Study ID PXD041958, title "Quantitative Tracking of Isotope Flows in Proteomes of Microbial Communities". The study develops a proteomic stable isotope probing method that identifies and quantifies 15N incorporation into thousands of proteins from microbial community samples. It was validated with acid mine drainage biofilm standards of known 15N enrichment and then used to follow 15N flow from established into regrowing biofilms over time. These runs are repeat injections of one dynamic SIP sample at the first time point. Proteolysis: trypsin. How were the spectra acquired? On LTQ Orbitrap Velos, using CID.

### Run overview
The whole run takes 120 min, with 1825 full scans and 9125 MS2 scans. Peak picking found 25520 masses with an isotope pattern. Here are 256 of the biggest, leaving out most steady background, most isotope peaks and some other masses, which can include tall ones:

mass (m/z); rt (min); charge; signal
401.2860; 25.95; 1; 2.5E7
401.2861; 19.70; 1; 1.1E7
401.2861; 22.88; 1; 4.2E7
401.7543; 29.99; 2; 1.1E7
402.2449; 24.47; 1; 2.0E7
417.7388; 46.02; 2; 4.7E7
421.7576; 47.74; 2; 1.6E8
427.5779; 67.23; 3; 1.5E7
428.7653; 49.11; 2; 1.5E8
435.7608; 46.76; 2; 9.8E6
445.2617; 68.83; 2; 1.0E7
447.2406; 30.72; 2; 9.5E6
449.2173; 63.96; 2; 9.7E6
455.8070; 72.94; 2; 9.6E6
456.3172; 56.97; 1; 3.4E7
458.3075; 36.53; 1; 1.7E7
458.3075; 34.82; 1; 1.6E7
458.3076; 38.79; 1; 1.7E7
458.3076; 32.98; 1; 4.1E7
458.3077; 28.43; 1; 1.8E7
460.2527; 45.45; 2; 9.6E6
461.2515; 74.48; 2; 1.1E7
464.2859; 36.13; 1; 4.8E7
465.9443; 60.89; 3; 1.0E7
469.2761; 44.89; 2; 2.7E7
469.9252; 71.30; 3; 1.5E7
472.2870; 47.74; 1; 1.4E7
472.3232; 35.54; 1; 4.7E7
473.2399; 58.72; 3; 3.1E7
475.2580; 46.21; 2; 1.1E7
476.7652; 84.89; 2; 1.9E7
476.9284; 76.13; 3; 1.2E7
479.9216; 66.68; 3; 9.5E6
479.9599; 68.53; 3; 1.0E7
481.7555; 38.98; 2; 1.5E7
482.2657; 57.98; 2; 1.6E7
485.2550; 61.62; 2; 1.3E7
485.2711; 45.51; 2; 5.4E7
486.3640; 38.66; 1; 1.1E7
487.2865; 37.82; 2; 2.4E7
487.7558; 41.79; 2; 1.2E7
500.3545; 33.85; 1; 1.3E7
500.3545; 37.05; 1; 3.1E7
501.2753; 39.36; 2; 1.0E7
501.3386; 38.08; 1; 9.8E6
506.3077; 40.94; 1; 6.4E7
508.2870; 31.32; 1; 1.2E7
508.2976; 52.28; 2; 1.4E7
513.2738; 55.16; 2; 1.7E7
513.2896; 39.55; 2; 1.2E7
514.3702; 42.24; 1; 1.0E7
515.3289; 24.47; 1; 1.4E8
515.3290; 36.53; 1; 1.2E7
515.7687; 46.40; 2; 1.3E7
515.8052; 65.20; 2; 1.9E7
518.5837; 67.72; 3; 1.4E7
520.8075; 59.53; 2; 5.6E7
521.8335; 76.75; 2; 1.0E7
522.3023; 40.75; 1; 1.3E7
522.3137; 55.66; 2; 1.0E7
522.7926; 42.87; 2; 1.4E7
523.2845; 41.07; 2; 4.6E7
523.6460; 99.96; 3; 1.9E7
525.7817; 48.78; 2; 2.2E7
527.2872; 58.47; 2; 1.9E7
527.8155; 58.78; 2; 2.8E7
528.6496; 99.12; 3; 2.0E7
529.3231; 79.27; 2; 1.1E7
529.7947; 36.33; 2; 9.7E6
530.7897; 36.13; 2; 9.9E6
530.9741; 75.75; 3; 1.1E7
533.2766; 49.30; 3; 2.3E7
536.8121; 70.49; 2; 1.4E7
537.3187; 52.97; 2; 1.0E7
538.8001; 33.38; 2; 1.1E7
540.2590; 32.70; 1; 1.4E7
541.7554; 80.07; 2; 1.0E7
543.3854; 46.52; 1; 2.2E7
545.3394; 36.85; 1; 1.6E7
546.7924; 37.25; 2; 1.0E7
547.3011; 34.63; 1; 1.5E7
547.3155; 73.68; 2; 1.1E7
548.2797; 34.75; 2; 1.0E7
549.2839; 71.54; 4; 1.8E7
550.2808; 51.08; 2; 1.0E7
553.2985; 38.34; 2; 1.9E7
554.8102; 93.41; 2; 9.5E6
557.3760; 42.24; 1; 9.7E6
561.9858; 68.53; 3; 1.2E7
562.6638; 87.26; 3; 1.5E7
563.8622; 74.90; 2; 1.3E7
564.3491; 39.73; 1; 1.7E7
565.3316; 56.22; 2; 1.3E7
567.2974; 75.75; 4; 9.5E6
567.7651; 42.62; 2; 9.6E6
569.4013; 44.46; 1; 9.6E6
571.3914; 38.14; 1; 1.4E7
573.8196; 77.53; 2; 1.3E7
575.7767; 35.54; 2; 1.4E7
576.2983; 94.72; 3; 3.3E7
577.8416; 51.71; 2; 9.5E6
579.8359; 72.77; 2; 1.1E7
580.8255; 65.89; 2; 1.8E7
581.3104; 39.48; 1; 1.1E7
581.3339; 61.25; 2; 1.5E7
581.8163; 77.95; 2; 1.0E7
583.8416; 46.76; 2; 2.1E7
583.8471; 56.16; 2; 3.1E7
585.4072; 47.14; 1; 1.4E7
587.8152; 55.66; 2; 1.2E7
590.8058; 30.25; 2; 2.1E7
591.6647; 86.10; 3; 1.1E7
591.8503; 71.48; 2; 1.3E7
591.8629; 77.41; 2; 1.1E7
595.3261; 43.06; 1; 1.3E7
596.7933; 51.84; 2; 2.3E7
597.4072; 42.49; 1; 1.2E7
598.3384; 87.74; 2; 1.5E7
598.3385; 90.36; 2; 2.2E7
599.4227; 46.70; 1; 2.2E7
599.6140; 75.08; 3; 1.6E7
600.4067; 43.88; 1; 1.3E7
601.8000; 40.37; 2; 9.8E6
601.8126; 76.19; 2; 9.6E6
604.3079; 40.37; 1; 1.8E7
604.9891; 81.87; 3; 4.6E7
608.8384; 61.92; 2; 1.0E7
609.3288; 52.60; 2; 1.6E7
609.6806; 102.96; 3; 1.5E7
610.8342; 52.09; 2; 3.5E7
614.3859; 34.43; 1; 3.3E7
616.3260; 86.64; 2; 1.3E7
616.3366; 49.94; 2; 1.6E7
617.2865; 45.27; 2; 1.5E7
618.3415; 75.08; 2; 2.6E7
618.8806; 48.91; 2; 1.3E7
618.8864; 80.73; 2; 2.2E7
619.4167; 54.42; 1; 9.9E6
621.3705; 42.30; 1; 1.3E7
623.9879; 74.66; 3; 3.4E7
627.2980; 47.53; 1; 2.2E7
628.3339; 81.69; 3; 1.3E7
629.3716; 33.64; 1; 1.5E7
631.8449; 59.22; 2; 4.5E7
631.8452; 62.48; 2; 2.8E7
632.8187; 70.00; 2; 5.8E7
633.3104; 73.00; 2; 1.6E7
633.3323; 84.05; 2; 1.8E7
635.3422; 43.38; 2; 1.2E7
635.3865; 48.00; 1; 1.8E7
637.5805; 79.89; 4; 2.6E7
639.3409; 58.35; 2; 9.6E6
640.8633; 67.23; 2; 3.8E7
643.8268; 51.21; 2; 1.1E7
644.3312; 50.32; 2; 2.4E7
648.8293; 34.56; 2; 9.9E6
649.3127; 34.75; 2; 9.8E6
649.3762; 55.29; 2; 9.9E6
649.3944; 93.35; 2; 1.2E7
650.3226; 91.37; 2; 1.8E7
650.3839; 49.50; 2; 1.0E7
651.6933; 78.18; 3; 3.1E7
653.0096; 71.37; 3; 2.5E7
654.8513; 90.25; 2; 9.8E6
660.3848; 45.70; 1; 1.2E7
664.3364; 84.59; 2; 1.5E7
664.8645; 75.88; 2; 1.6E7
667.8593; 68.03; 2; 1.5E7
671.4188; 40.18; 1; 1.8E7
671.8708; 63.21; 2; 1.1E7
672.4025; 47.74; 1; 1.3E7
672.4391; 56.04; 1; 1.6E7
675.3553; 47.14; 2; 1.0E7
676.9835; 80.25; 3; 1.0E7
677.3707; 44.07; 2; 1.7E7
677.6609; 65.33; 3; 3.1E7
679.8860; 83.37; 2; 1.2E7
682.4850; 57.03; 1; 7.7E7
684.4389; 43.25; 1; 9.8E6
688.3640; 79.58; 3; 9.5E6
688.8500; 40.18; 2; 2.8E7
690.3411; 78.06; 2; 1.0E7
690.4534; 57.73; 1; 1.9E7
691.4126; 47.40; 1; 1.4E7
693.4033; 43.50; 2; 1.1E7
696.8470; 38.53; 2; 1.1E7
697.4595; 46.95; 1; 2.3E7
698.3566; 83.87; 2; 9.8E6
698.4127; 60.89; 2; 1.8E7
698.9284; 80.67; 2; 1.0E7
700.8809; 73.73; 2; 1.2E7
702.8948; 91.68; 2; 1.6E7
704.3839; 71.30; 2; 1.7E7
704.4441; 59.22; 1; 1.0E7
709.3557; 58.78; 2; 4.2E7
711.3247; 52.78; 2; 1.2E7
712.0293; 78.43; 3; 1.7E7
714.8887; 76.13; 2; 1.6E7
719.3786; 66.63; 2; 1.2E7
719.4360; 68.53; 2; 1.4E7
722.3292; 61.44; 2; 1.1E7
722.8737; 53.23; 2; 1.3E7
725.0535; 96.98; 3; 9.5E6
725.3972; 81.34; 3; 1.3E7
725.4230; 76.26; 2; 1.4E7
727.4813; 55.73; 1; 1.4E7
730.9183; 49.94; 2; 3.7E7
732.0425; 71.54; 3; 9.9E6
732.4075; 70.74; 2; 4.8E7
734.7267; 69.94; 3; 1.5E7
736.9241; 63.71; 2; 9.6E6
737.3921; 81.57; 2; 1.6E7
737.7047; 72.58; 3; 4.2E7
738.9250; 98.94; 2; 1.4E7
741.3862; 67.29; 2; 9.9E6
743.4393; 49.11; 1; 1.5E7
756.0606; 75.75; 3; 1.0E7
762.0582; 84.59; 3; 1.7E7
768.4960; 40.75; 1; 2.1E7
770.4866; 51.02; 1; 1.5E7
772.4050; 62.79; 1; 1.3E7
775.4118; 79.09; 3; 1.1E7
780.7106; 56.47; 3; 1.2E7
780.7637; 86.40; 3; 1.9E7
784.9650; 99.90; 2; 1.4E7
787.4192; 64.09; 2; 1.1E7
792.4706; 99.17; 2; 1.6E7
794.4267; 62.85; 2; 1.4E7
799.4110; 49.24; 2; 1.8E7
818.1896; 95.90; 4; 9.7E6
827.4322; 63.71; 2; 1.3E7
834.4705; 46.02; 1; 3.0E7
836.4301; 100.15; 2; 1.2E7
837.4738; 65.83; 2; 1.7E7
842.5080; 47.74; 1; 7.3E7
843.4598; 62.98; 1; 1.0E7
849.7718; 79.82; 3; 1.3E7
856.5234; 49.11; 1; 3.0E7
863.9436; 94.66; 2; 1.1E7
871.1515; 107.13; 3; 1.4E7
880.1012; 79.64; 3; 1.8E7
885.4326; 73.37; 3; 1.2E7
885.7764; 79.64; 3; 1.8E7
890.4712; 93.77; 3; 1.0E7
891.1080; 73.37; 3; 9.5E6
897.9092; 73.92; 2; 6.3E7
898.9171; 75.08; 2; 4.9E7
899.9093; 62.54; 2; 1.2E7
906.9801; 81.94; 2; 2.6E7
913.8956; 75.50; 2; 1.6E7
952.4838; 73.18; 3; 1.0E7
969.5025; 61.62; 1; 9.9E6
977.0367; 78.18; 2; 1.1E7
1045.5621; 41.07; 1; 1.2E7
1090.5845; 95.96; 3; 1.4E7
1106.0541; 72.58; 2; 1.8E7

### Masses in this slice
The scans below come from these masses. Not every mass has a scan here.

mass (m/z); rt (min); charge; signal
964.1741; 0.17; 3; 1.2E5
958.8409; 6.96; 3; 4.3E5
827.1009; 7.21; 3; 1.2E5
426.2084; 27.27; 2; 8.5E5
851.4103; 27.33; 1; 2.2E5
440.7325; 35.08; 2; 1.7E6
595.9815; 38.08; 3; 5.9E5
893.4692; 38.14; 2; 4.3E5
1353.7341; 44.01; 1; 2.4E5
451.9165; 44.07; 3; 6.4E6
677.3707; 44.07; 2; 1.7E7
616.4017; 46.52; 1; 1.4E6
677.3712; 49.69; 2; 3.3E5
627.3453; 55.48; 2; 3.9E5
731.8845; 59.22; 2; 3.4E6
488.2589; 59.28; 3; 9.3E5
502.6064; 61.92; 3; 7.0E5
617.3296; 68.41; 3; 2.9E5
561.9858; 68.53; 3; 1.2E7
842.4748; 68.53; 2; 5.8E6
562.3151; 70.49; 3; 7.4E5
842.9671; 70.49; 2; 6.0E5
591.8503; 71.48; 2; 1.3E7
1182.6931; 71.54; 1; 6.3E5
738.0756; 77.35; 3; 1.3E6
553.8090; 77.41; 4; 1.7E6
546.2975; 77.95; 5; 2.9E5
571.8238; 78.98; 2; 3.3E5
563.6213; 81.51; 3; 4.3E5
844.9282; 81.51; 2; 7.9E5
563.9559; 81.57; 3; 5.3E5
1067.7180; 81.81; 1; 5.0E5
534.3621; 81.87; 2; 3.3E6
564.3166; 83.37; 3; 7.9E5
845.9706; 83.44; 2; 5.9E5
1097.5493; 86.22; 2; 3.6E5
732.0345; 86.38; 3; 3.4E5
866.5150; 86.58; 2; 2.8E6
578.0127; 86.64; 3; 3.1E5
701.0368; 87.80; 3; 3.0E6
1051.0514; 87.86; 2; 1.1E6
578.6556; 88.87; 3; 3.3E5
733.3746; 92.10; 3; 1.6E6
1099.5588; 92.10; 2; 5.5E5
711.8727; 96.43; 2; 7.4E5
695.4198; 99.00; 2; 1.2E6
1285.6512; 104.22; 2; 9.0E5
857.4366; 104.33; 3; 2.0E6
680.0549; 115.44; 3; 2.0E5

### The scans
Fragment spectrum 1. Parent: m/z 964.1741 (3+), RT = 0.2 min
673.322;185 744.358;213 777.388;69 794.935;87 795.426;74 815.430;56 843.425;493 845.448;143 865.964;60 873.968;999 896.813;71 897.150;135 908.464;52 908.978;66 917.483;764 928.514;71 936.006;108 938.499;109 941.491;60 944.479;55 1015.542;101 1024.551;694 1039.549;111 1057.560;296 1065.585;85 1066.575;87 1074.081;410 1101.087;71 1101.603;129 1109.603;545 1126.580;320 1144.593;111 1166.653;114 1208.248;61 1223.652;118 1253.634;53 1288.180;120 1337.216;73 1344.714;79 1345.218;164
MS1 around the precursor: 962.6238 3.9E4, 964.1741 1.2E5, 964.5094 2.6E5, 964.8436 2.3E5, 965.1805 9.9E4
Peptide call: AMLEDIAVLTSGTM(+15.99)IAEDLGLKLENVK
ID confidence: fairly confident, 90%
Other contenders: nothing close
Explained peaks: y14++ (794.935); y16++ +GT (873.968); y17++ +S (917.483); y19++ +LT (1024.551); y20++ +V (1074.081); y21++ +A (1109.603); y23++ +DI (1223.652); y24++ +E (1288.180); y25++ +L (1344.714); y25+++ (896.813); b6 (673.322); b7 +A (744.358); b8 +V (843.425); b10 +LT (1057.560); b11 +S (1144.593); y17-NH3++ (908.978); y19-H2O++ (1015.542); y21-NH3++ (1101.087); b9-H2O (938.499); b10-H2O (1039.549); b11-H2O (1126.580); a8 (815.430); y25+++ isotope (897.150); y25++ isotope (1345.218)

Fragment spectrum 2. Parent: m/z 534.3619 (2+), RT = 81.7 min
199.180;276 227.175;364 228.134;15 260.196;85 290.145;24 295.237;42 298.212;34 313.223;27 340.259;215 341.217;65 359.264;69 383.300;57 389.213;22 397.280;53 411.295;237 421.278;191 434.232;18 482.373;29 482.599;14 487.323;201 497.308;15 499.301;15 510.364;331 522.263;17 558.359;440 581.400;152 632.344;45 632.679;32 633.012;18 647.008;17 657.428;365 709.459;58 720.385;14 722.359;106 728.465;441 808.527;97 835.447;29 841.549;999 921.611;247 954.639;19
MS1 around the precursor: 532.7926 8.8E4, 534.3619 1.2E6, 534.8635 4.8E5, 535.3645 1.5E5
Peptide call: ILLAVAQVLK
ID confidence: confident, 99%
Other contenders: nothing close
Explained peaks: y2 +LK (260.196); y3 +V (359.264); y4 +Q (487.323); y5 +A (558.359); y6 +V (657.428); y7 +A (728.465); y8 +L (841.549); y8++ (421.278); y9 +L (954.639); b2 +IL (227.175); b3 +L (340.259); b4 +A (411.295); b5 +V (510.364); b6 +A (581.400); b7 +Q (709.459); b8 +V (808.527); b9 +L (921.611); a2 (199.180); a4 (383.300); internal QV (228.134); internal LLA (298.212); internal QVL (341.217); internal LLAV (397.280)

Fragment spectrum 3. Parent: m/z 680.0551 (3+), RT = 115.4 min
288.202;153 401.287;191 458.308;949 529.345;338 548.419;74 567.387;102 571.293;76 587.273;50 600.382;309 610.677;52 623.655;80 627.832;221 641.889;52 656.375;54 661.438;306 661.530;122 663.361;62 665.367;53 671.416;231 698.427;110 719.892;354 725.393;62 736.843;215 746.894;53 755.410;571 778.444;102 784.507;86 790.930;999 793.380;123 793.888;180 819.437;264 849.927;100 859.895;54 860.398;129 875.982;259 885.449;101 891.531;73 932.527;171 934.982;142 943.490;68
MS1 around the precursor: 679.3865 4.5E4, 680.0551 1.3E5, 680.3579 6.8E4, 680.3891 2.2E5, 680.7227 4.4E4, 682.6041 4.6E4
Peptide call: KLDENQ(+0.98)IDAIILAAAGLIR
ID confidence: tentative, 60%
Other contenders: KLDEN(+0.98)QIDAIILAAAGLIR - doubtful, 35%
These differ only in where the modification sits.
Explained peaks under the best match: y2 +IR (288.202); y3 +L (401.287); y4 +G (458.308); y5 +A (529.345); y6 +A (600.382); y7 +A (671.416); y8 +L (784.507); b10++ (571.293); b11++ +I (627.832); b13++ +LA (719.892); b14++ +A (755.410); b15++ +A (790.930); b16++ +G (819.437); b17++ +L (875.982); b18++ +I (932.527); b14-NH3++ (746.894)

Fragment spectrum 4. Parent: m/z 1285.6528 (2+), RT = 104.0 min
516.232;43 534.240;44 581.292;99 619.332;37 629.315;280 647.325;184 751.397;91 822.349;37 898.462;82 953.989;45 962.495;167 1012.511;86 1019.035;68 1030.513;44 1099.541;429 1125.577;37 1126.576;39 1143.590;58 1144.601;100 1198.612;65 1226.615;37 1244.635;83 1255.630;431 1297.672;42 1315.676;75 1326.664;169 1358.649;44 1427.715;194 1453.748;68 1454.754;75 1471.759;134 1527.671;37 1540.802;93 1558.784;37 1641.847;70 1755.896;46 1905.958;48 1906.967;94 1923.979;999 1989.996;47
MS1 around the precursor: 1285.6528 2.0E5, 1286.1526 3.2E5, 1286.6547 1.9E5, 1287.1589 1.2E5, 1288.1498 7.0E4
Peptide call: GTLMMIPANTLTAGVSNFGISEFAK
ID confidence: confident, 99%
Other contenders: nothing close
Explained peaks: y5 (581.292); y7 +GI (751.397); y8 +F (898.462); y9 +N (1012.511); y10 +S (1099.541); y11 +V (1198.612); y12 +G (1255.630); y13 +A (1326.664); y14 +T (1427.715); y15 +L (1540.802); y16 +T (1641.847); y17 +N (1755.896); y19 +PA (1923.979); y19++ (962.495); y20++ +I (1019.035); b5 (534.240); b6 +I (647.325); b10 (1030.513); b11 +L (1143.590); b12 +T (1244.635); b13 +A (1315.676); b15 +GV (1471.759); b16 +S (1558.784); b20 (1989.996); y19-H2O (1905.958); y19-NH3 (1906.967); y19-NH3++ (953.989); b5-H2O (516.232); b6-H2O (629.315); b11-H2O (1125.577); b12-H2O (1226.615); b13-H2O (1297.672); b15-H2O (1453.748); a6 (619.332); b11-H2O isotope (1126.576); b15-H2O isotope (1454.754)

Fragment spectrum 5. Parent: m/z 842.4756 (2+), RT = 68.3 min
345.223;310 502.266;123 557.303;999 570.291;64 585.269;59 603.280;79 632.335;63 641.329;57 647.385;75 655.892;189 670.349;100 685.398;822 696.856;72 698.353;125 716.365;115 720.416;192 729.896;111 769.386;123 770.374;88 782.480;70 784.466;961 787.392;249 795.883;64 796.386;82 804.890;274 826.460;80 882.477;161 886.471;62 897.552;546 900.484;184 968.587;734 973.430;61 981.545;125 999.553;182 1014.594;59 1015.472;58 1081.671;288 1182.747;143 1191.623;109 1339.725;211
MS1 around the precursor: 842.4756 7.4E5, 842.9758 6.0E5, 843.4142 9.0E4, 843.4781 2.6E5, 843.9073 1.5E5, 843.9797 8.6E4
Peptide call: MLEQTLAIVKPDAVR
ID confidence: confident, 99%
Other contenders: nothing close
Explained peaks: y3 +AVR (345.223); y5 +PD (557.303); y6 +K (685.398); y7 +V (784.466); y8 +I (897.552); y9 +A (968.587); y10 +L (1081.671); y12++ +QT (655.892); y13++ +E (720.416); b5 (603.280); b6 +L (716.365); b8 +AI (900.484); b9 +V (999.553); b12 +KPD (1339.725); y12-NH3++ (647.385); b5-H2O (585.269); b6-H2O (698.353); b7-H2O (769.386); b7-NH3 (770.374); b8-H2O (882.477); b9-H2O (981.545)

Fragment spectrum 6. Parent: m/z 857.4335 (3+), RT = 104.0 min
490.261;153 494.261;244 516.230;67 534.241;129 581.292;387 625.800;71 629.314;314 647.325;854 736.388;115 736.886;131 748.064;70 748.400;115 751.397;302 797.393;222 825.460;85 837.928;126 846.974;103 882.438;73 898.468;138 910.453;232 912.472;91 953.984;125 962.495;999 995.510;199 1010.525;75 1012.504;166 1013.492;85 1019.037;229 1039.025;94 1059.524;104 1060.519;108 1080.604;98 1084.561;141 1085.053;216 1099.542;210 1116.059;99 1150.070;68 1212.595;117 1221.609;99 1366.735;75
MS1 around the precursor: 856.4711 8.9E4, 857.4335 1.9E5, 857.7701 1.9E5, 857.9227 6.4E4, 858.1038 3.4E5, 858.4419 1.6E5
Same neutral mass as scan 4, at another charge and at about the same time. Shared peaks include that scan's b6, y5, y7, y8, y9, y10, y19++ and y20++.
Peptide call: GTLMMIPANTLTAGVSNFGISEFAK
ID confidence: fairly confident, 90%
Other contenders: nothing close
Explained peaks: y4 (494.261); y5 +S (581.292); y7 +GI (751.397); y8 +F (898.468); y9 +N (1012.504); y10 +S (1099.542); y19++ (962.495); y20++ +I (1019.037); y21++ +M (1084.561); y22++ +M (1150.070); b5 (534.241); b6 +I (647.325); y19-NH3++ (953.984); y20-NH3++ (1010.525); b5-H2O (516.230); b6-H2O (629.314); y21++ isotope (1085.053)

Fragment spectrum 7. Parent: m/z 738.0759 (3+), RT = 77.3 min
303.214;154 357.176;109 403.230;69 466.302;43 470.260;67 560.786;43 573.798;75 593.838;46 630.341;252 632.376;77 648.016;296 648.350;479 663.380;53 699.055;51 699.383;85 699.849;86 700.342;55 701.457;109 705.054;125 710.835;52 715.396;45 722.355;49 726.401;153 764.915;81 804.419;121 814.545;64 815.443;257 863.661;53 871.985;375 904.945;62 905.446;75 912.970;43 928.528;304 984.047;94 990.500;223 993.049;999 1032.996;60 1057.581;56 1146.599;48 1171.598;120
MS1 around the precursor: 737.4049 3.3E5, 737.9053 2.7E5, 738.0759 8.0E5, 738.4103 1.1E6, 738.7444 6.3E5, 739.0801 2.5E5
Peptide call: VQEILTARDDQEILEALKK
ID confidence: confident, 99%
Other contenders: nothing close
Explained peaks: y6 (701.457); y7 +I (814.545); y10++ +DQE (593.838); y13++ +ARD (764.915); y14++ +T (815.443); y15++ +L (871.985); y16++ +I (928.528); y17++ +E (993.049); y18+++ +Q (705.054); b3 +VQE (357.176); b4 +I (470.260); b12++ (699.849); b16++ (912.970); y17-H2O++ (984.047); b14-NH3++ (804.419)

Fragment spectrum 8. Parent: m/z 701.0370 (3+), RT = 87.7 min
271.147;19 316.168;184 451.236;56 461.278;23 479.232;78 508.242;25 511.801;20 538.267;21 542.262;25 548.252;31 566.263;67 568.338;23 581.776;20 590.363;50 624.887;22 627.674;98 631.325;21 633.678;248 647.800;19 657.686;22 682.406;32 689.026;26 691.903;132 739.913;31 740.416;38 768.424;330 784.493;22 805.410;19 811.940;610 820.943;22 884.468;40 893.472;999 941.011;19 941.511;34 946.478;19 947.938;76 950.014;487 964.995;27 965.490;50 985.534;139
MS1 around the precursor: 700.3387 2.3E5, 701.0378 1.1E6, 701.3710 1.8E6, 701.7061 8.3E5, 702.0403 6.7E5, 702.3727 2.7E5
Peptide call: MAIYSGDDLLTHPILSIGGK
ID confidence: confident, 99%
Other contenders: nothing close
Explained peaks: y8 (784.493); y10++ +TH (511.801); y12++ +LL (624.887); y13++ +D (682.406); y14++ +D (739.913); y15++ +G (768.424); y16++ +S (811.940); y17++ +Y (893.472); y18++ +I (950.014); y18+++ (633.678); y19++ +A (985.534); b3 +MAI (316.168); b4 +Y (479.232); b5 +S (566.263); y17-H2O++ (884.468); y18-H2O++ (941.011); b5-H2O (548.252); a4 (451.236); a5 (538.267); y14++ isotope (740.416); y18-H2O++ isotope (941.511)

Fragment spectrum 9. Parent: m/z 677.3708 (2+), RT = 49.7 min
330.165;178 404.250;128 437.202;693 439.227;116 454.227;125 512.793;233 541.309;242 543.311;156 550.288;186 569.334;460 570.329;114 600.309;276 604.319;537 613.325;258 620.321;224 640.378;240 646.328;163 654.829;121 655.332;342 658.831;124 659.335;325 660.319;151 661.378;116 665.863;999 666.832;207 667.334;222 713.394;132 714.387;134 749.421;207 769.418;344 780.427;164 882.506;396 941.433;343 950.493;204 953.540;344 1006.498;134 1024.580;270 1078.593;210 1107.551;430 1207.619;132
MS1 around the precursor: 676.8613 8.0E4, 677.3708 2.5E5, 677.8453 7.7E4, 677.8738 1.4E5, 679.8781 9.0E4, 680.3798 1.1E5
Peptide call: SEIAALEVHKEK
ID confidence: confident, 99%
Other contenders: nothing close
Explained peaks: y3 +KEK (404.250); y4 +H (541.309); y5 +V (640.378); y6 +E (769.418); y7 +L (882.506); y8 +A (953.540); y9 +A (1024.580); y9++ (512.793); y10++ +I (569.334); b3 +SEI (330.165); b9 (950.493); b10 +K (1078.593); b11++ +E (604.319); b5-H2O (454.227)

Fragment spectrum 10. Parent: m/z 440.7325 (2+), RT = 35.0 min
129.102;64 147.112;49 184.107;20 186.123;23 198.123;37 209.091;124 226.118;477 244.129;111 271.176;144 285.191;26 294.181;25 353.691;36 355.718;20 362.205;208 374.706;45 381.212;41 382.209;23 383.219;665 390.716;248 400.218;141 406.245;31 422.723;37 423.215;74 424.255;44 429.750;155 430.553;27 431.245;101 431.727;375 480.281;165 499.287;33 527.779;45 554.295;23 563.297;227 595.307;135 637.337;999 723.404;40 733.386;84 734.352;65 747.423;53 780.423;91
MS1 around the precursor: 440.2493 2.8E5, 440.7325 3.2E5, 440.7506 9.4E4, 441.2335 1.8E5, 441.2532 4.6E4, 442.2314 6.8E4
Peptide call: DKPYMVK
ID confidence: leaning, 65%
Other contenders: nothing close
Explained peaks: y1 +K (147.112); y5 (637.337); y6++ +K (383.219); b2 +DK (244.129); b6 (734.352); y1-H2O (129.102); y6-NH3++ (374.706); b2-H2O (226.118); precursor-H2O++ (431.727)

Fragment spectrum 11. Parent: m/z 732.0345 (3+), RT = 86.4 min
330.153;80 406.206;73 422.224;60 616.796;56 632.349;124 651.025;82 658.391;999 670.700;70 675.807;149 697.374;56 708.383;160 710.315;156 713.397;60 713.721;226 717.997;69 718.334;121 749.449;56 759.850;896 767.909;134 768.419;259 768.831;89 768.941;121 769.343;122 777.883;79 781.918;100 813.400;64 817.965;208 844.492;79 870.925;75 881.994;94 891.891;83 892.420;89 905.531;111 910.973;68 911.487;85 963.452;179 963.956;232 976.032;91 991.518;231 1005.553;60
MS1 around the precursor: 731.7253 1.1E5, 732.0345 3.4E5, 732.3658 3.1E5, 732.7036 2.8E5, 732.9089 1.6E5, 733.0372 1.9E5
Peptide call: DAMEFKPDATMISVPAPFVK
ID confidence: tentative, 60%
Other contenders: nothing close
Explained peaks: y6 (658.391); y8 +SV (844.492); b12++ (675.807); b13-H2O++ (710.315); b14-H2O++ (759.850); b17-H2O++ (892.420)

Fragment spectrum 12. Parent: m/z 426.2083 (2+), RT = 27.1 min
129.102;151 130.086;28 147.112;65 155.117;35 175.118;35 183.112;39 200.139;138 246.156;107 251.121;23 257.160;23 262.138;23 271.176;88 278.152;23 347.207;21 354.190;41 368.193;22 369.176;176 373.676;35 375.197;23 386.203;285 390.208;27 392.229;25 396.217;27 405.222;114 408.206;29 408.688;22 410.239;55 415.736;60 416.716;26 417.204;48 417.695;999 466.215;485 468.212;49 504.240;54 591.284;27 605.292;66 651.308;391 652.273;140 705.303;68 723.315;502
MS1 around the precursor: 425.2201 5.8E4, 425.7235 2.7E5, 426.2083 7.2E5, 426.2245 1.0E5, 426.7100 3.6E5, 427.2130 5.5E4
Peptide call: KAADMGMK
ID confidence: confident, 99%
Other contenders: nothing close
Explained peaks: y1 +K (147.112); y2 +M (278.152); y4 +MG (466.215); y6 +AD (652.273); y7 +A (723.315); b2 +KA (200.139); b3 +A (271.176); b4 +D (386.203); b7 +MGM (705.303); y1-H2O (129.102); y1-NH3 (130.086); b2-NH3 (183.112); b4-H2O (368.193); b4-NH3 (369.176); precursor-H2O++ (417.204); precursor-NH3++ (417.695)

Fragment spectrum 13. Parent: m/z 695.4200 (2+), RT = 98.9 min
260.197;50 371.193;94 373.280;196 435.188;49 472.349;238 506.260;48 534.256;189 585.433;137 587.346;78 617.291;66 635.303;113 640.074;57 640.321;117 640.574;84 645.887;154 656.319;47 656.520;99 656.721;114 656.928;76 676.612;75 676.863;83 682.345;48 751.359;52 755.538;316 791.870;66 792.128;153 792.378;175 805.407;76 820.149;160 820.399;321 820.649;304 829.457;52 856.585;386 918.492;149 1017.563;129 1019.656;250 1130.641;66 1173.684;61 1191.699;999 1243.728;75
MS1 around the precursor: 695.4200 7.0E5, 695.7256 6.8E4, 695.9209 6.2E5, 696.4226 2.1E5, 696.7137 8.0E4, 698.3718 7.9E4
Peptide call: VVGDYTGLLVLLK
ID confidence: confident, 99%
Other contenders: nothing close
Explained peaks: y2 +LK (260.197); y3 +L (373.280); y4 +V (472.349); y5 +L (585.433); y7 +GL (755.538); y8 +T (856.585); y9 +Y (1019.656); y11 +GD (1191.699); y12++ +V (645.887); b4 (371.193); b5 +Y (534.256); b6 +T (635.303); b8 +GL (805.407); b9 +L (918.492); b10 +V (1017.563); b11 +L (1130.641); b12 +L (1243.728); y11-H2O (1173.684); y11-H2O++ (587.346); b6-H2O (617.291); a5 (506.260); internal VGDY (435.188)

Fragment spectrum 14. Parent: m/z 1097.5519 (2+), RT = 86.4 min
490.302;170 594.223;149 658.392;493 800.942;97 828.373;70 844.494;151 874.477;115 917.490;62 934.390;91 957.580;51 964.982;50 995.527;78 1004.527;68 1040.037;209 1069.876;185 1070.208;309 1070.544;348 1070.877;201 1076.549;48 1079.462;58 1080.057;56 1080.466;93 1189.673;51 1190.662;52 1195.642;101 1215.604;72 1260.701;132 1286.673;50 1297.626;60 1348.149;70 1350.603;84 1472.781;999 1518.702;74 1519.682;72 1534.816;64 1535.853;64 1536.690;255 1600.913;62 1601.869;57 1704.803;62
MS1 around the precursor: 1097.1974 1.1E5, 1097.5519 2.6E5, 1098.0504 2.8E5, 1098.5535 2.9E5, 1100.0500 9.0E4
Peptide call: DAMEFKPDATMISVPAPFVK
ID confidence: confident, 99%
Other contenders: nothing close
Explained peaks: y4 (490.302); y6 +PA (658.392); y8 +SV (844.494); y9 +I (957.580); y11 +TM (1189.673); y12 +A (1260.701); y14 +PD (1472.781); y15++ +K (800.942); y16++ +F (874.477); y18++ +ME (1004.527); y19++ +A (1040.037); b5 (594.223); b8 +KPD (934.390); b12 (1350.603); b16 (1704.803); b14-H2O (1518.702); b14-NH3 (1519.682)

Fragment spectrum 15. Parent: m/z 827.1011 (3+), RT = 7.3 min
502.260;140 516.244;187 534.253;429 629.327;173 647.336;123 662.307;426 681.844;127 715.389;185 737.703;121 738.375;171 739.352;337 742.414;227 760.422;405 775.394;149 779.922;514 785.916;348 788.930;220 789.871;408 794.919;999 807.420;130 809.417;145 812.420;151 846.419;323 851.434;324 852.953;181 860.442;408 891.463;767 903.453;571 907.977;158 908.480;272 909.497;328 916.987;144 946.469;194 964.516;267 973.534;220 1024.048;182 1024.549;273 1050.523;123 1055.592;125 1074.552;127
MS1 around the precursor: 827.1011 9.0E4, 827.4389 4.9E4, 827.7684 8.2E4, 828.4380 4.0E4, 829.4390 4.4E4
Peptide call: EAIGYLLMPLLNTFAGIQTEER
ID confidence: fairly confident, 90%
Other contenders: nothing close
Explained peaks: y5 (662.307); y6 +I (775.394); y8 +AG (903.453); y9 +F (1050.523); y14++ (794.919); y15++ +M (860.442); y16++ +L (916.987); y17++ +L (973.534); b5 (534.253); b6 +L (647.336); b7 +L (760.422); b8 +M (891.463); y14-H2O++ (785.916); y15-H2O++ (851.434); y16-H2O++ (907.977); y16-NH3++ (908.480); y17-H2O++ (964.516); y19-H2O++ (1074.552); b5-H2O (516.244); b6-H2O (629.327); b7-H2O (742.414)

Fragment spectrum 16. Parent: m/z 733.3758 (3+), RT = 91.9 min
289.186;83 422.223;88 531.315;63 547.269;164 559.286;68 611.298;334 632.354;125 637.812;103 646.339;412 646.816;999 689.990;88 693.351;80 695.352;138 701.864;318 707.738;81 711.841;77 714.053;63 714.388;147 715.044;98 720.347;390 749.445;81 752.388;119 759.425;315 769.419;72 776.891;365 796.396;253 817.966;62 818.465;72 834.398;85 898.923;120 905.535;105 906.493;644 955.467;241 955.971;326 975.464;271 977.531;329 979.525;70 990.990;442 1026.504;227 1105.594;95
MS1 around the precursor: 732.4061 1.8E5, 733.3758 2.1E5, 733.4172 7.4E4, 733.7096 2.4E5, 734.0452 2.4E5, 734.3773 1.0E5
Peptide call: FREYVTPEAQAFLDEIAAK
ID confidence: confident, 99%
Other contenders: nothing close
Explained peaks: y3 +AAK (289.186); y5 +EI (531.315); y6 +D (646.339); y7 +L (759.425); y8 +F (906.493); y9 +A (977.531); y10 +Q (1105.594); y13++ +PEA (701.864); y14++ +T (752.388); b5 (695.352); b6 +T (796.396); b9++ +PEA (547.269); b10++ +Q (611.298); b11++ +A (646.816); b12++ +F (720.347); b13++ +L (776.891); b14++ +D (834.398); b15++ +E (898.923); b16++ +I (955.467); b17++ +A (990.990); b18++ +A (1026.504); y13-NH3++ (693.351); b11-H2O++ (637.812); b12-NH3++ (711.841); b16++ isotope (955.971)

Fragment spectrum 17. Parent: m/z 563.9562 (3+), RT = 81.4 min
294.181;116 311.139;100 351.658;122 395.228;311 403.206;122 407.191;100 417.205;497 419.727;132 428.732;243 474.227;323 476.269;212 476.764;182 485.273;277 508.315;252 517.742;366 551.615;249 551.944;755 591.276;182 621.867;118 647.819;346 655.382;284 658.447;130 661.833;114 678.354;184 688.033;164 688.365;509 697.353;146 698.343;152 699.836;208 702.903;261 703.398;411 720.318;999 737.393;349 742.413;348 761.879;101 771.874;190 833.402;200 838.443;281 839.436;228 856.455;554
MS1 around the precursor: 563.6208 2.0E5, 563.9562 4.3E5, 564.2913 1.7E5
Peptide call: KDYPSEINSFLTFK picked at isotope +1
ID confidence: confident, 99%
Other contenders: nothing close
Explained peaks: y2 +FK (294.181); y3 +T (395.228); y4 +L (508.315); y5 +F (655.382); y6 +S (742.413); y7 +N (856.455); y7++ (428.732); y8++ +I (485.273); b3 +KDY (407.191); b5 +PS (591.276); b6 +E (720.318); b7 +I (833.402); b7++ (417.205); b8++ +N (474.227); b9++ +S (517.742); b11++ +FL (647.819); b12++ +T (698.343); b13++ +F (771.874); y7-H2O (838.443); y7-NH3 (839.436); y7-H2O++ (419.727); y8-H2O++ (476.269); y8-NH3++ (476.764); b6-H2O++ (351.658)

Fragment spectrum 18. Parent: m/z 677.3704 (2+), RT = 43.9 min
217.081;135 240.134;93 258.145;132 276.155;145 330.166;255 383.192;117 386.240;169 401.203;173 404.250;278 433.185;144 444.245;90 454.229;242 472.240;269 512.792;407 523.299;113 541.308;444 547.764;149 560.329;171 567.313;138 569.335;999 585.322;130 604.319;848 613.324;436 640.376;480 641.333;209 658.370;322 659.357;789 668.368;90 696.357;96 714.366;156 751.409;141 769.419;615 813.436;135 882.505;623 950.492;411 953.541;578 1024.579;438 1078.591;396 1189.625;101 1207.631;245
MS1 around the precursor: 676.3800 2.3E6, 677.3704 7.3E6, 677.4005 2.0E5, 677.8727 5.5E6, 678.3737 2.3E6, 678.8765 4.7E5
Same precursor as scan 9, but 6 min earlier. The peaks in common include scan 9's y4, y5, y6, y7, y8, y9, y9++ and y10++.
Peptide call: SEIAALEVHKEK
ID confidence: confident, 99%
Other contenders: nothing close
Explained peaks: y2 +EK (276.155); y3 +K (404.250); y4 +H (541.308); y5 +V (640.376); y6 +E (769.419); y7 +L (882.505); y8 +A (953.541); y9 +A (1024.579); y9++ (512.792); y10++ +I (569.335); b2 +SE (217.081); b3 +I (330.166); b4 +A (401.203); b5 +A (472.240); b6 +L (585.322); b7 +E (714.366); b8 +V (813.436); b9 +H (950.492); b10 +K (1078.591); b11 +E (1207.631); b11++ (604.319); y2-H2O (258.145); y3-H2O (386.240); y4-H2O (523.299); y6-H2O (751.409); y10-H2O++ (560.329); b4-H2O (383.192); b5-H2O (454.229); b6-H2O (567.313); b7-H2O (696.357); b11-H2O (1189.625); a5 (444.245); precursor-H2O++ (668.368)

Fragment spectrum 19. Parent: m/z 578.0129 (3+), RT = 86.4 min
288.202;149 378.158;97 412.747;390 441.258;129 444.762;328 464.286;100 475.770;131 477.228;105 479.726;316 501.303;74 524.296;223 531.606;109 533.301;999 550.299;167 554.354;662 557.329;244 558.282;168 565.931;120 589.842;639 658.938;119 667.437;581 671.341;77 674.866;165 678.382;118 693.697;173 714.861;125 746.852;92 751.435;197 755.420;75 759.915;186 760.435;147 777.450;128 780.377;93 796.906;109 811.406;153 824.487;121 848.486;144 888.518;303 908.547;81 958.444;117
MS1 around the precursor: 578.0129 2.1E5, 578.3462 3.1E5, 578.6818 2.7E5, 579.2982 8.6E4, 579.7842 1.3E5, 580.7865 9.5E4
Peptide call: IVEVILPSGPGLPELAK
ID confidence: fairly confident, 90%
Other contenders: nothing close
Explained peaks: y5 (557.329); y8 +PGL (824.487); y8++ (412.747); y9++ +G (441.258); y11++ +PS (533.301); y12++ +L (589.842); y15++ +EVI (760.435); b5 (554.354); b6 +L (667.437); b9 +PSG (908.547); y10-H2O++ (475.770); y11-H2O++ (524.296); y15-H2O++ (751.435)

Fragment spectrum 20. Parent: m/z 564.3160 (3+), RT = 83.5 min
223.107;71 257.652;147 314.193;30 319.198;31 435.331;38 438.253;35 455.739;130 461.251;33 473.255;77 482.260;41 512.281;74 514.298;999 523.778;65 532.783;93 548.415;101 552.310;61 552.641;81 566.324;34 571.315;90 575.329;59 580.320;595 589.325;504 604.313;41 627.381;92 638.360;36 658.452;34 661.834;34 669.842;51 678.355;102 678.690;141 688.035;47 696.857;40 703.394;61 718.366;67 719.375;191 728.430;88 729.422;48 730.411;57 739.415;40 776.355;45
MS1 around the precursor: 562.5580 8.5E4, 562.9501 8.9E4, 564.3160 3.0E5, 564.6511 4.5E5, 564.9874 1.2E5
Peptide call: KDTLGTLSFTIPLER
ID confidence: fairly confident, 90%
Other contenders: nothing close
Explained peaks: y4 (514.298); y4++ (257.652); y5 +I (627.381); y5++ (314.193); y6 +T (728.430); y7++ +F (438.253); b9++ (482.260); b10++ +T (532.783); b11++ +I (589.325); b9-H2O++ (473.255); b10-H2O++ (523.778); b11-H2O++ (580.320)

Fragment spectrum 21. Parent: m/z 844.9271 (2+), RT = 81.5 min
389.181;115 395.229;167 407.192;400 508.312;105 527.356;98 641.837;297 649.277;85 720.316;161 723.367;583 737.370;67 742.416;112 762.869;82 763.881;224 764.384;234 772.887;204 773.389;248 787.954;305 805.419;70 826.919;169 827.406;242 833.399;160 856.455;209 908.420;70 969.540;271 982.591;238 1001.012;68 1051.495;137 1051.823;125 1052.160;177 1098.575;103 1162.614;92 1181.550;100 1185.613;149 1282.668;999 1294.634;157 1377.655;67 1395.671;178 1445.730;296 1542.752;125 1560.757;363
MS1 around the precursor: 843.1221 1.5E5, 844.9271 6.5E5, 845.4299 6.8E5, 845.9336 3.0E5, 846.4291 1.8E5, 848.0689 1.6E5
Peptide call: KDYPSEINSFLTFK
ID confidence: confident, 99%
Other contenders: nothing close
Explained peaks: y3 +TFK (395.229); y4 +L (508.312); y6 +SF (742.416); y7 +N (856.455); y8 +I (969.540); y9 +E (1098.575); y10 +S (1185.613); y11 +P (1282.668); y11++ (641.837); y12 +Y (1445.730); y12++ (723.367); y13 +D (1560.757); b3 +KDY (407.192); b6 +PSE (720.316); b7 +I (833.399); b10 +NSF (1181.550); b11 +L (1294.634); b12 +T (1395.671); b13 +F (1542.752); b3-H2O (389.181); b12-H2O (1377.655); b13-H2O++ (762.869)

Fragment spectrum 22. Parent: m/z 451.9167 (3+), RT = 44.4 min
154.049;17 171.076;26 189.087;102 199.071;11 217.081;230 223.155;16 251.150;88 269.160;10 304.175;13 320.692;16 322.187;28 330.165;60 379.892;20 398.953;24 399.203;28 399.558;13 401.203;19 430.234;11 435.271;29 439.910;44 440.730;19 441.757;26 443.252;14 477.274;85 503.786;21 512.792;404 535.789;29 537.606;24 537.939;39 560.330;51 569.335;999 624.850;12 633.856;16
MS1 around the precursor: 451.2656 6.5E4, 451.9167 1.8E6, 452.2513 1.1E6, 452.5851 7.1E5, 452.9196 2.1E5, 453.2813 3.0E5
The same neutral mass as scan 9, in a different charge state, but 5 min earlier. Shared peaks include scan 9's b3, y9++ and y10++.
Peptide call: SEIAALEVHKEK
ID confidence: confident, 99%
Other contenders: nothing close
Explained peaks: y5++ (320.692); y7++ +LE (441.757); y8++ +A (477.274); y9++ +A (512.792); y10++ +I (569.335); y10+++ (379.892); y11++ +E (633.856); b2 +SE (217.081); b3 +I (330.165); b4 +A (401.203); y9-H2O++ (503.786); y10-H2O++ (560.330); y11-H2O++ (624.850); b2-H2O (199.071); a2 (189.087)

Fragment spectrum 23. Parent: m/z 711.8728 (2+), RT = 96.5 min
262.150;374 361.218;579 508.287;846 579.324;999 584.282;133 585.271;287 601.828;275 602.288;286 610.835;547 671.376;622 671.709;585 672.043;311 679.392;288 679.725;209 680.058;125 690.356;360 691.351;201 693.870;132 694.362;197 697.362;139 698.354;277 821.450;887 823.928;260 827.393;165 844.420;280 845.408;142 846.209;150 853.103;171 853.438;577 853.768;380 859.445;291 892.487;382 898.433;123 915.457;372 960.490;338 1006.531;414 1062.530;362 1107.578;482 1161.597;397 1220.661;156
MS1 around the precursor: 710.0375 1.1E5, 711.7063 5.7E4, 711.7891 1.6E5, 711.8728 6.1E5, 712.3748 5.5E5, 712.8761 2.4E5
Peptide call: AMLTNALEAFVSR
ID confidence: confident, 99%
Other contenders: nothing close
Explained peaks: y2 +SR (262.150); y3 +V (361.218); y4 +F (508.287); y5 +A (579.324); y7 +LE (821.450); y8 +A (892.487); y9 +N (1006.531); y10 +T (1107.578); y11 +L (1220.661); y11++ (610.835); b8 (844.420); b9 +A (915.457); b10 +F (1062.530); b11 +V (1161.597); y6-H2O (690.356); y11-H2O++ (601.828); b6-H2O (584.282); b6-NH3 (585.271); b7-NH3 (698.354); b8-NH3 (827.393); b9-NH3 (898.433)

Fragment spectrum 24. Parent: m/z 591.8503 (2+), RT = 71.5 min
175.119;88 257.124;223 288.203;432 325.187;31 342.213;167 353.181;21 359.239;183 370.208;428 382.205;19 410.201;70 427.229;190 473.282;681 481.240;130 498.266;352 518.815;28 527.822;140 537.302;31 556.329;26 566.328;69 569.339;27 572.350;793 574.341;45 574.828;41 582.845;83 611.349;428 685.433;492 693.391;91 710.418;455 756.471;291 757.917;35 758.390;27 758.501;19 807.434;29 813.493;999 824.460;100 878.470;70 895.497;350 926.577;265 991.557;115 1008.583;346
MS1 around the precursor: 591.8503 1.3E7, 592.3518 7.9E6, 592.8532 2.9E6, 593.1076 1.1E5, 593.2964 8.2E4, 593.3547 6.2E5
Peptide call: AGQIGAIVNAIR
ID confidence: confident, 99%
Other contenders: nothing close
Explained peaks: y1 +R (175.119); y2 +I (288.203); y3 +A (359.239); y4 +N (473.282); y5 +V (572.350); y6 +I (685.433); y7 +A (756.471); y8 +G (813.493); y9 +I (926.577); y10++ +Q (527.822); y11++ +G (556.329); b3 +AGQ (257.124); b4 +I (370.208); b5 +G (427.229); b6 +A (498.266); b7 +I (611.349); b8 +V (710.418); b9 +N (824.460); b10 +A (895.497); b11 +I (1008.583); y3-NH3 (342.213); b4-NH3 (353.181); b5-NH3 (410.201); b6-NH3 (481.240); b8-NH3 (693.391); b9-NH3 (807.434); b10-NH3 (878.470); b11-NH3 (991.557); precursor-H2O++ (582.845)

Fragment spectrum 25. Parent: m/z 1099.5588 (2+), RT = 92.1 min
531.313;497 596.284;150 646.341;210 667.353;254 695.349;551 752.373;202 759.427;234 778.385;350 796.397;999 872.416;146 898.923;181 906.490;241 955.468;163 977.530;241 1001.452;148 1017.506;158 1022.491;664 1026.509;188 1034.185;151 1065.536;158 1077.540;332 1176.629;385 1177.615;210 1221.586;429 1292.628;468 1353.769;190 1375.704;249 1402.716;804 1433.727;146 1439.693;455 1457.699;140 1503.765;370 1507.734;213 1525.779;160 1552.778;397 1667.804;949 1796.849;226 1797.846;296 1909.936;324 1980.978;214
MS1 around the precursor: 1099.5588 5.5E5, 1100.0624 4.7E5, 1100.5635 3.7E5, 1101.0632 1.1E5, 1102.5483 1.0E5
Same neutral mass as scan 16, at another charge and at about the same time. Shared peaks include scan 16's b15++, b16++, b18++, y5, y6, y7, y8 and y9.
Peptide call: FREYVTPEAQAFLDEIAAK
ID confidence: confident, 99%
Other contenders: nothing close
Explained peaks: y5 (531.313); y6 +D (646.341); y7 +L (759.427); y8 +F (906.490); y9 +A (977.530); y11 +AQ (1176.629); y13 +PE (1402.716); y14 +T (1503.765); b4 (596.284); b5 +V (695.349); b6 +T (796.397); b8 +PE (1022.491); b10 +AQ (1221.586); b11 +A (1292.628); b12 +F (1439.693); b13 +L (1552.778); b14 +D (1667.804); b15 +E (1796.849); b15++ (898.923); b16 +I (1909.936); b16++ (955.468); b17 +A (1980.978); b18++ +A (1026.509); b6-H2O (778.385); b18-H2O++ (1017.506); a5 (667.353); b15 isotope (1797.846)

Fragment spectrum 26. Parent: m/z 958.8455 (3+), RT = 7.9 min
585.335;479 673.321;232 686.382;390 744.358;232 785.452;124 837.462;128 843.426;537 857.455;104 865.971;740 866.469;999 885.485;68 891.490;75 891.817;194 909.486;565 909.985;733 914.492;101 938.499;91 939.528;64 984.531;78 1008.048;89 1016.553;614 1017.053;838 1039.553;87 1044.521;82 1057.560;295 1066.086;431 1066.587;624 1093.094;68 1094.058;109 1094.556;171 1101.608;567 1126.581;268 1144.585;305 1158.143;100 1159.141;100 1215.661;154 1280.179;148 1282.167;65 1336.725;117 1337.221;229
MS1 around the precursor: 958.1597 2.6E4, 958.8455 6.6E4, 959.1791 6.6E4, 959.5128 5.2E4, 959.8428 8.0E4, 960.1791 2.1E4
Relative to scan 1, the neutral mass is about 15.99 Da lighter. Recurring here: scan 1's b6, b7, b8, b10 and b11. Shifted by that mass, divided by the ion's charge: that scan's y16++ to 865.971, y17++ to 909.486, y19++ to 1016.553, y20++ to 1066.086, y21++ to 1101.608.
Peptide call: AMLEDIAVLTSGTMIAEDLGLKLENVK
ID confidence: fairly confident, 90%
Other contenders: nothing close
Explained peaks: y15++ (837.462); y16++ +G (865.971); y17++ +S (909.486); y19++ +LT (1016.553); y20++ +V (1066.086); y21++ +A (1101.608); y22++ +I (1158.143); y23++ +D (1215.661); y24++ +E (1280.179); y25++ +L (1336.725); y25+++ (891.490); b6 (673.321); b7 +A (744.358); b8 +V (843.426); b10 +LT (1057.560); b11 +S (1144.585); y16-NH3++ (857.455); y19-NH3++ (1008.048); y21-NH3++ (1093.094); b9-H2O (938.499); b10-H2O (1039.553); b11-H2O (1126.581); y16++ isotope (866.469); y17++ isotope (909.985); y19++ isotope (1017.053); y20++ isotope (1066.587); y25++ isotope (1337.221)

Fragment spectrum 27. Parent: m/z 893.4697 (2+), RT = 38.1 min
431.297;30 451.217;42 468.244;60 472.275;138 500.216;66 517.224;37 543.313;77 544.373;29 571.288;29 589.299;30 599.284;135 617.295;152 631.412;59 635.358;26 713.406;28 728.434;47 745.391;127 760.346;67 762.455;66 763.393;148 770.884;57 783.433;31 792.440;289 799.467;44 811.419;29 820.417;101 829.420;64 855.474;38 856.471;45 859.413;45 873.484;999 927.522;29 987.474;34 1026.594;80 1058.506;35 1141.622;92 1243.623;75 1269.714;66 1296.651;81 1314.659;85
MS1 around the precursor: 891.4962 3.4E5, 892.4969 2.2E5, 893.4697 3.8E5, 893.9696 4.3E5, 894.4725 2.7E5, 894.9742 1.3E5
Peptide call: SDSAGVKDVQAGKAPEVK
ID confidence: confident, 99%
Other contenders: nothing close
Explained peaks: y4 (472.275); y5 +A (543.313); y7 +GK (728.434); y8 +A (799.467); y9 +Q (927.522); y10 +V (1026.594); y11 +D (1141.622); y12 +K (1269.714); y12++ (635.358); y14++ +GV (713.406); y16++ +SA (792.440); b6 (517.224); b8 +KD (760.346); b9 +V (859.413); b10 +Q (987.474); b11 +A (1058.506); b13 +GK (1243.623); b14 +A (1314.659); b16++ +PE (770.884); b17++ +V (820.417); y16-H2O++ (783.433); b14-H2O (1296.651); b17-H2O++ (811.419)

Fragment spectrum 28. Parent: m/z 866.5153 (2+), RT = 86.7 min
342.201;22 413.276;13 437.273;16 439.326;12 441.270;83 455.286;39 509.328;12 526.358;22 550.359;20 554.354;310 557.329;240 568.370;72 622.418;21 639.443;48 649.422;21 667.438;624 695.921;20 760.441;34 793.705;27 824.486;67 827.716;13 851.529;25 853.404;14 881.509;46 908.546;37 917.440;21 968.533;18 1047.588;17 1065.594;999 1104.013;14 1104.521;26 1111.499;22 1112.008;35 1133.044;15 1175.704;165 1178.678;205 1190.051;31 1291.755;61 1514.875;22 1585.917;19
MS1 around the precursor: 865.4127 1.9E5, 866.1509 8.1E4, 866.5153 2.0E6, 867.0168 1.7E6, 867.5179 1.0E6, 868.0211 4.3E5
Same neutral mass as scan 19, at another charge and at about the same time. Recurring here: that scan's b5, b6, b9, y5, y8 and y15++.
Peptide call: IVEVILPSGPGLPELAK
ID confidence: confident, 99%
Other contenders: nothing close
Explained peaks: y5 (557.329); y8 +PGL (824.486); y9 +G (881.509); y10 +S (968.533); y11 +P (1065.594); y12 +L (1178.678); y13 +I (1291.755); y14++ +V (695.921); y15++ +E (760.441); b3 +IVE (342.201); b4 +V (441.270); b5 +I (554.354); b6 +L (667.438); b8 +PS (851.529); b9 +G (908.546); b12 +PGL (1175.704); b15 +PEL (1514.875); b16 +A (1585.917); y11-H2O (1047.588); b6-H2O (649.422); a4 (413.276); a5 (526.358); a6 (639.443); internal EVIL (455.286)

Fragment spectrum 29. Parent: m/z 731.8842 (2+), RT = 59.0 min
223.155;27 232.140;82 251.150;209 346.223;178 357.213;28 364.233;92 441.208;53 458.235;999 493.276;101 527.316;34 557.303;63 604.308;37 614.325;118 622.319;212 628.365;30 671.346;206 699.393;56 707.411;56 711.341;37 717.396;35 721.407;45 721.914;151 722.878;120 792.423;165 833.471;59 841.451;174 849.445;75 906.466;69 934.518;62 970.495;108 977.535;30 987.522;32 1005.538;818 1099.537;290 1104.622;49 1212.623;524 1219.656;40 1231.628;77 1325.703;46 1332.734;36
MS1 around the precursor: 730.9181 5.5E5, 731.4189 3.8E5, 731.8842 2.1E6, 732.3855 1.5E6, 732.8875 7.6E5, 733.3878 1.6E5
Peptide call: HLIEELGGGVPEGR
ID confidence: confident, 99%
Other contenders: nothing close
Explained peaks: y2 +GR (232.140); y4 +PE (458.235); y5 +V (557.303); y6 +G (614.325); y7 +G (671.346); y9 +LG (841.451); y10 +E (970.495); y11 +E (1099.537); y12 +I (1212.623); y13 +L (1325.703); b2 +HL (251.150); b3 +I (364.233); b4 +E (493.276); b5 +E (622.319); b7 +LG (792.423); b8 +G (849.445); b9 +G (906.466); b10 +V (1005.538); b12 +PE (1231.628); y4-NH3 (441.208); y8-NH3 (711.341); b3-H2O (346.223); b5-H2O (604.308); b6-H2O (717.396); b10-H2O (987.522); a2 (223.155); a10 (977.535); precursor-H2O++ (722.878)

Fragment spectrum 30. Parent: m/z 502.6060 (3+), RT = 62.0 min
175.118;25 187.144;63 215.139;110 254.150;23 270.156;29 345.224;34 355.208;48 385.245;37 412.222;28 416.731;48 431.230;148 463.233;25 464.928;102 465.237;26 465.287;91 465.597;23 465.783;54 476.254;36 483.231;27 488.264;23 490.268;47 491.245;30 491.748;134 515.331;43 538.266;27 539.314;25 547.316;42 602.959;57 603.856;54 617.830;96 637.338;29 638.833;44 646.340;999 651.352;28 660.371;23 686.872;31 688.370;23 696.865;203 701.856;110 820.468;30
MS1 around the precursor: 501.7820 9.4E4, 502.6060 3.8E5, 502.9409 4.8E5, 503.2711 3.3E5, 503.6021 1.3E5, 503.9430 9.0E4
Peptide call: ITGPVDDGVGHLGLR
ID confidence: fairly confident, 90%
Other contenders: nothing close
Explained peaks: y1 +R (175.118); y3 +GL (345.224); y12++ (617.830); y12+++ (412.222); y13++ +G (646.340); y13+++ (431.230); y14++ +T (696.865); b2 +IT (215.139); y13-H2O++ (637.338); b3-H2O (254.150); a2 (187.144)

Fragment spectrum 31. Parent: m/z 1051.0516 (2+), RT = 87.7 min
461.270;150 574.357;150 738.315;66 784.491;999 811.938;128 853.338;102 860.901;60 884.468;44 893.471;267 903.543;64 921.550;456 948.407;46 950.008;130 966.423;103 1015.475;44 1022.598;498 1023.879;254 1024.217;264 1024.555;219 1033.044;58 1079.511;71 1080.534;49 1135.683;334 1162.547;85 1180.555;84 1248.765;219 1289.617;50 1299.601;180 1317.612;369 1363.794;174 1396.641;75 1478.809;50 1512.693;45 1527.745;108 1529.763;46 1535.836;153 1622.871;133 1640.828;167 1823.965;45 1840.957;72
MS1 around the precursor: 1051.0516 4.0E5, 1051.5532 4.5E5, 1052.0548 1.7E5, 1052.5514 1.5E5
The same neutral mass as scan 8, in a different charge state and at about the same time. Shared peaks include that scan's y8, y16++, y17++ and y18++.
Peptide call: MAIYSGDDLLTHPILSIGGK
ID confidence: confident, 99%
Other contenders: nothing close
Explained peaks: y5 (461.270); y6 +L (574.357); y8 +PI (784.491); y9 +H (921.550); y10 +T (1022.598); y11 +L (1135.683); y12 +L (1248.765); y13 +D (1363.794); y14 +D (1478.809); y15 +G (1535.836); y16 +S (1622.871); y16++ (811.938); y17++ +Y (893.471); y18++ +I (950.008); b7 (738.315); b8 +D (853.338); b9 +L (966.423); b10 +L (1079.511); b11 +T (1180.555); b12 +H (1317.612); b14 +PI (1527.745); b15 +L (1640.828); b17 +SI (1840.957); y9-H2O (903.543); y17-H2O++ (884.468); b9-H2O (948.407); b11-H2O (1162.547); b12-H2O (1299.601); b13-H2O (1396.641); a12 (1289.617)

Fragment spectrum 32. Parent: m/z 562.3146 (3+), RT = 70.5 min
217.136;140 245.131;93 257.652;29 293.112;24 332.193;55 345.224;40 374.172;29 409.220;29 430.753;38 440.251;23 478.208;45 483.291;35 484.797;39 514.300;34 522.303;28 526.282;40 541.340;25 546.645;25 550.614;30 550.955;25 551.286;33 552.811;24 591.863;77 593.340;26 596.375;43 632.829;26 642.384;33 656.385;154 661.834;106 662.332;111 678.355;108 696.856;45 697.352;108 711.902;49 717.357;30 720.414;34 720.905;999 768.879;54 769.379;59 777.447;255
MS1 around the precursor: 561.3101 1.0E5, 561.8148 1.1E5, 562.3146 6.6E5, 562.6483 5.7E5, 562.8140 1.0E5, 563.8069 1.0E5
Against scan 5, the neutral mass is about 0.99 Da heavier. Shared peaks include that scan's y3. Shifted by that mass, divided by the ion's charge: scan 5's y12++ to 656.385, y13++ to 720.905.
Peptide call: MLEQ(+0.98)TLAIVKPDAVR
ID confidence: confident, 99%
Other contenders: nothing close
Explained peaks: y3 +AVR (345.224); y9++ (484.797); y10++ +L (541.340); y11++ +T (591.863); y12++ +Q(+0.98) (656.385); y13++ +E (720.905); y14++ +L (777.447); b2 +ML (245.131); b3 +E (374.172); y13-H2O++ (711.902); a2 (217.136); internal VKPD (440.251)

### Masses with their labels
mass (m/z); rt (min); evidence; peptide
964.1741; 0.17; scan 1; AMLEDIAVLTSGTM(+15.99)IAEDLGLKLENVK
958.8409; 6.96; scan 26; AMLEDIAVLTSGTMIAEDLGLKLENVK
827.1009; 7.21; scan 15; EAIGYLLMPLLNTFAGIQTEER
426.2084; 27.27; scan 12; KAADMGMK
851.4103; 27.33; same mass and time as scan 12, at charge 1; KAADMGMK
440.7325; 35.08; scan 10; DKPYMVK (uncertain)
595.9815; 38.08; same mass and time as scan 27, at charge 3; SDSAGVKDVQAGKAPEVK
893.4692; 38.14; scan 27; SDSAGVKDVQAGKAPEVK
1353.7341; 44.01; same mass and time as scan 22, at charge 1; SEIAALEVHKEK
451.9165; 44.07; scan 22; SEIAALEVHKEK
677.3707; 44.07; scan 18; SEIAALEVHKEK
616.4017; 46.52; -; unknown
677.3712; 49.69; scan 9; SEIAALEVHKEK
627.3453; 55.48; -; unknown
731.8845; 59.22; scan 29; HLIEELGGGVPEGR
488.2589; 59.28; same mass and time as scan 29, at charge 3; HLIEELGGGVPEGR
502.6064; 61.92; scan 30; ITGPVDDGVGHLGLR
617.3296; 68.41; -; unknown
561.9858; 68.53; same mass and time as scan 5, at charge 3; MLEQTLAIVKPDAVR
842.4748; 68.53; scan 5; MLEQTLAIVKPDAVR
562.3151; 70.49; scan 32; MLEQ(+0.98)TLAIVKPDAVR
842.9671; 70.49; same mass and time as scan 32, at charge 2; MLEQ(+0.98)TLAIVKPDAVR
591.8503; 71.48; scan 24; AGQIGAIVNAIR
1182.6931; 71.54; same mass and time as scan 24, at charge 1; AGQIGAIVNAIR
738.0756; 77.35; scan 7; VQEILTARDDQEILEALKK
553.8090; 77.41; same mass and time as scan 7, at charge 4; VQEILTARDDQEILEALKK
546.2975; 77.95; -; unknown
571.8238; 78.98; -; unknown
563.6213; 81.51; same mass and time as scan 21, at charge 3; KDYPSEINSFLTFK
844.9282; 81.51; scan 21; KDYPSEINSFLTFK
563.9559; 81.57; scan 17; KDYPSEINSFLTFK picked at isotope +1
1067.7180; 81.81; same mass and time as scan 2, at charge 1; ILLAVAQVLK
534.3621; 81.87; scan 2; ILLAVAQVLK
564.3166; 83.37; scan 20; KDTLGTLSFTIPLER
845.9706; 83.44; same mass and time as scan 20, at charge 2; KDTLGTLSFTIPLER
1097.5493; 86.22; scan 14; DAMEFKPDATMISVPAPFVK
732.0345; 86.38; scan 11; DAMEFKPDATMISVPAPFVK (uncertain)
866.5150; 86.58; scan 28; IVEVILPSGPGLPELAK
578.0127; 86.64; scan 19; IVEVILPSGPGLPELAK
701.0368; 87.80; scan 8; MAIYSGDDLLTHPILSIGGK
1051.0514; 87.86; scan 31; MAIYSGDDLLTHPILSIGGK
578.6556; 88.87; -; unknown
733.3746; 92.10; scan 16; FREYVTPEAQAFLDEIAAK
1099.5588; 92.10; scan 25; FREYVTPEAQAFLDEIAAK
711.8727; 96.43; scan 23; AMLTNALEAFVSR
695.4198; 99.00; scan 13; VVGDYTGLLVLLK
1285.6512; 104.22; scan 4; GTLMMIPANTLTAGVSNFGISEFAK
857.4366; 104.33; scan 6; GTLMMIPANTLTAGVSNFGISEFAK
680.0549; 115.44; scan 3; KLDENQ(+0.98)IDAIILAAAGLIR (site uncertain)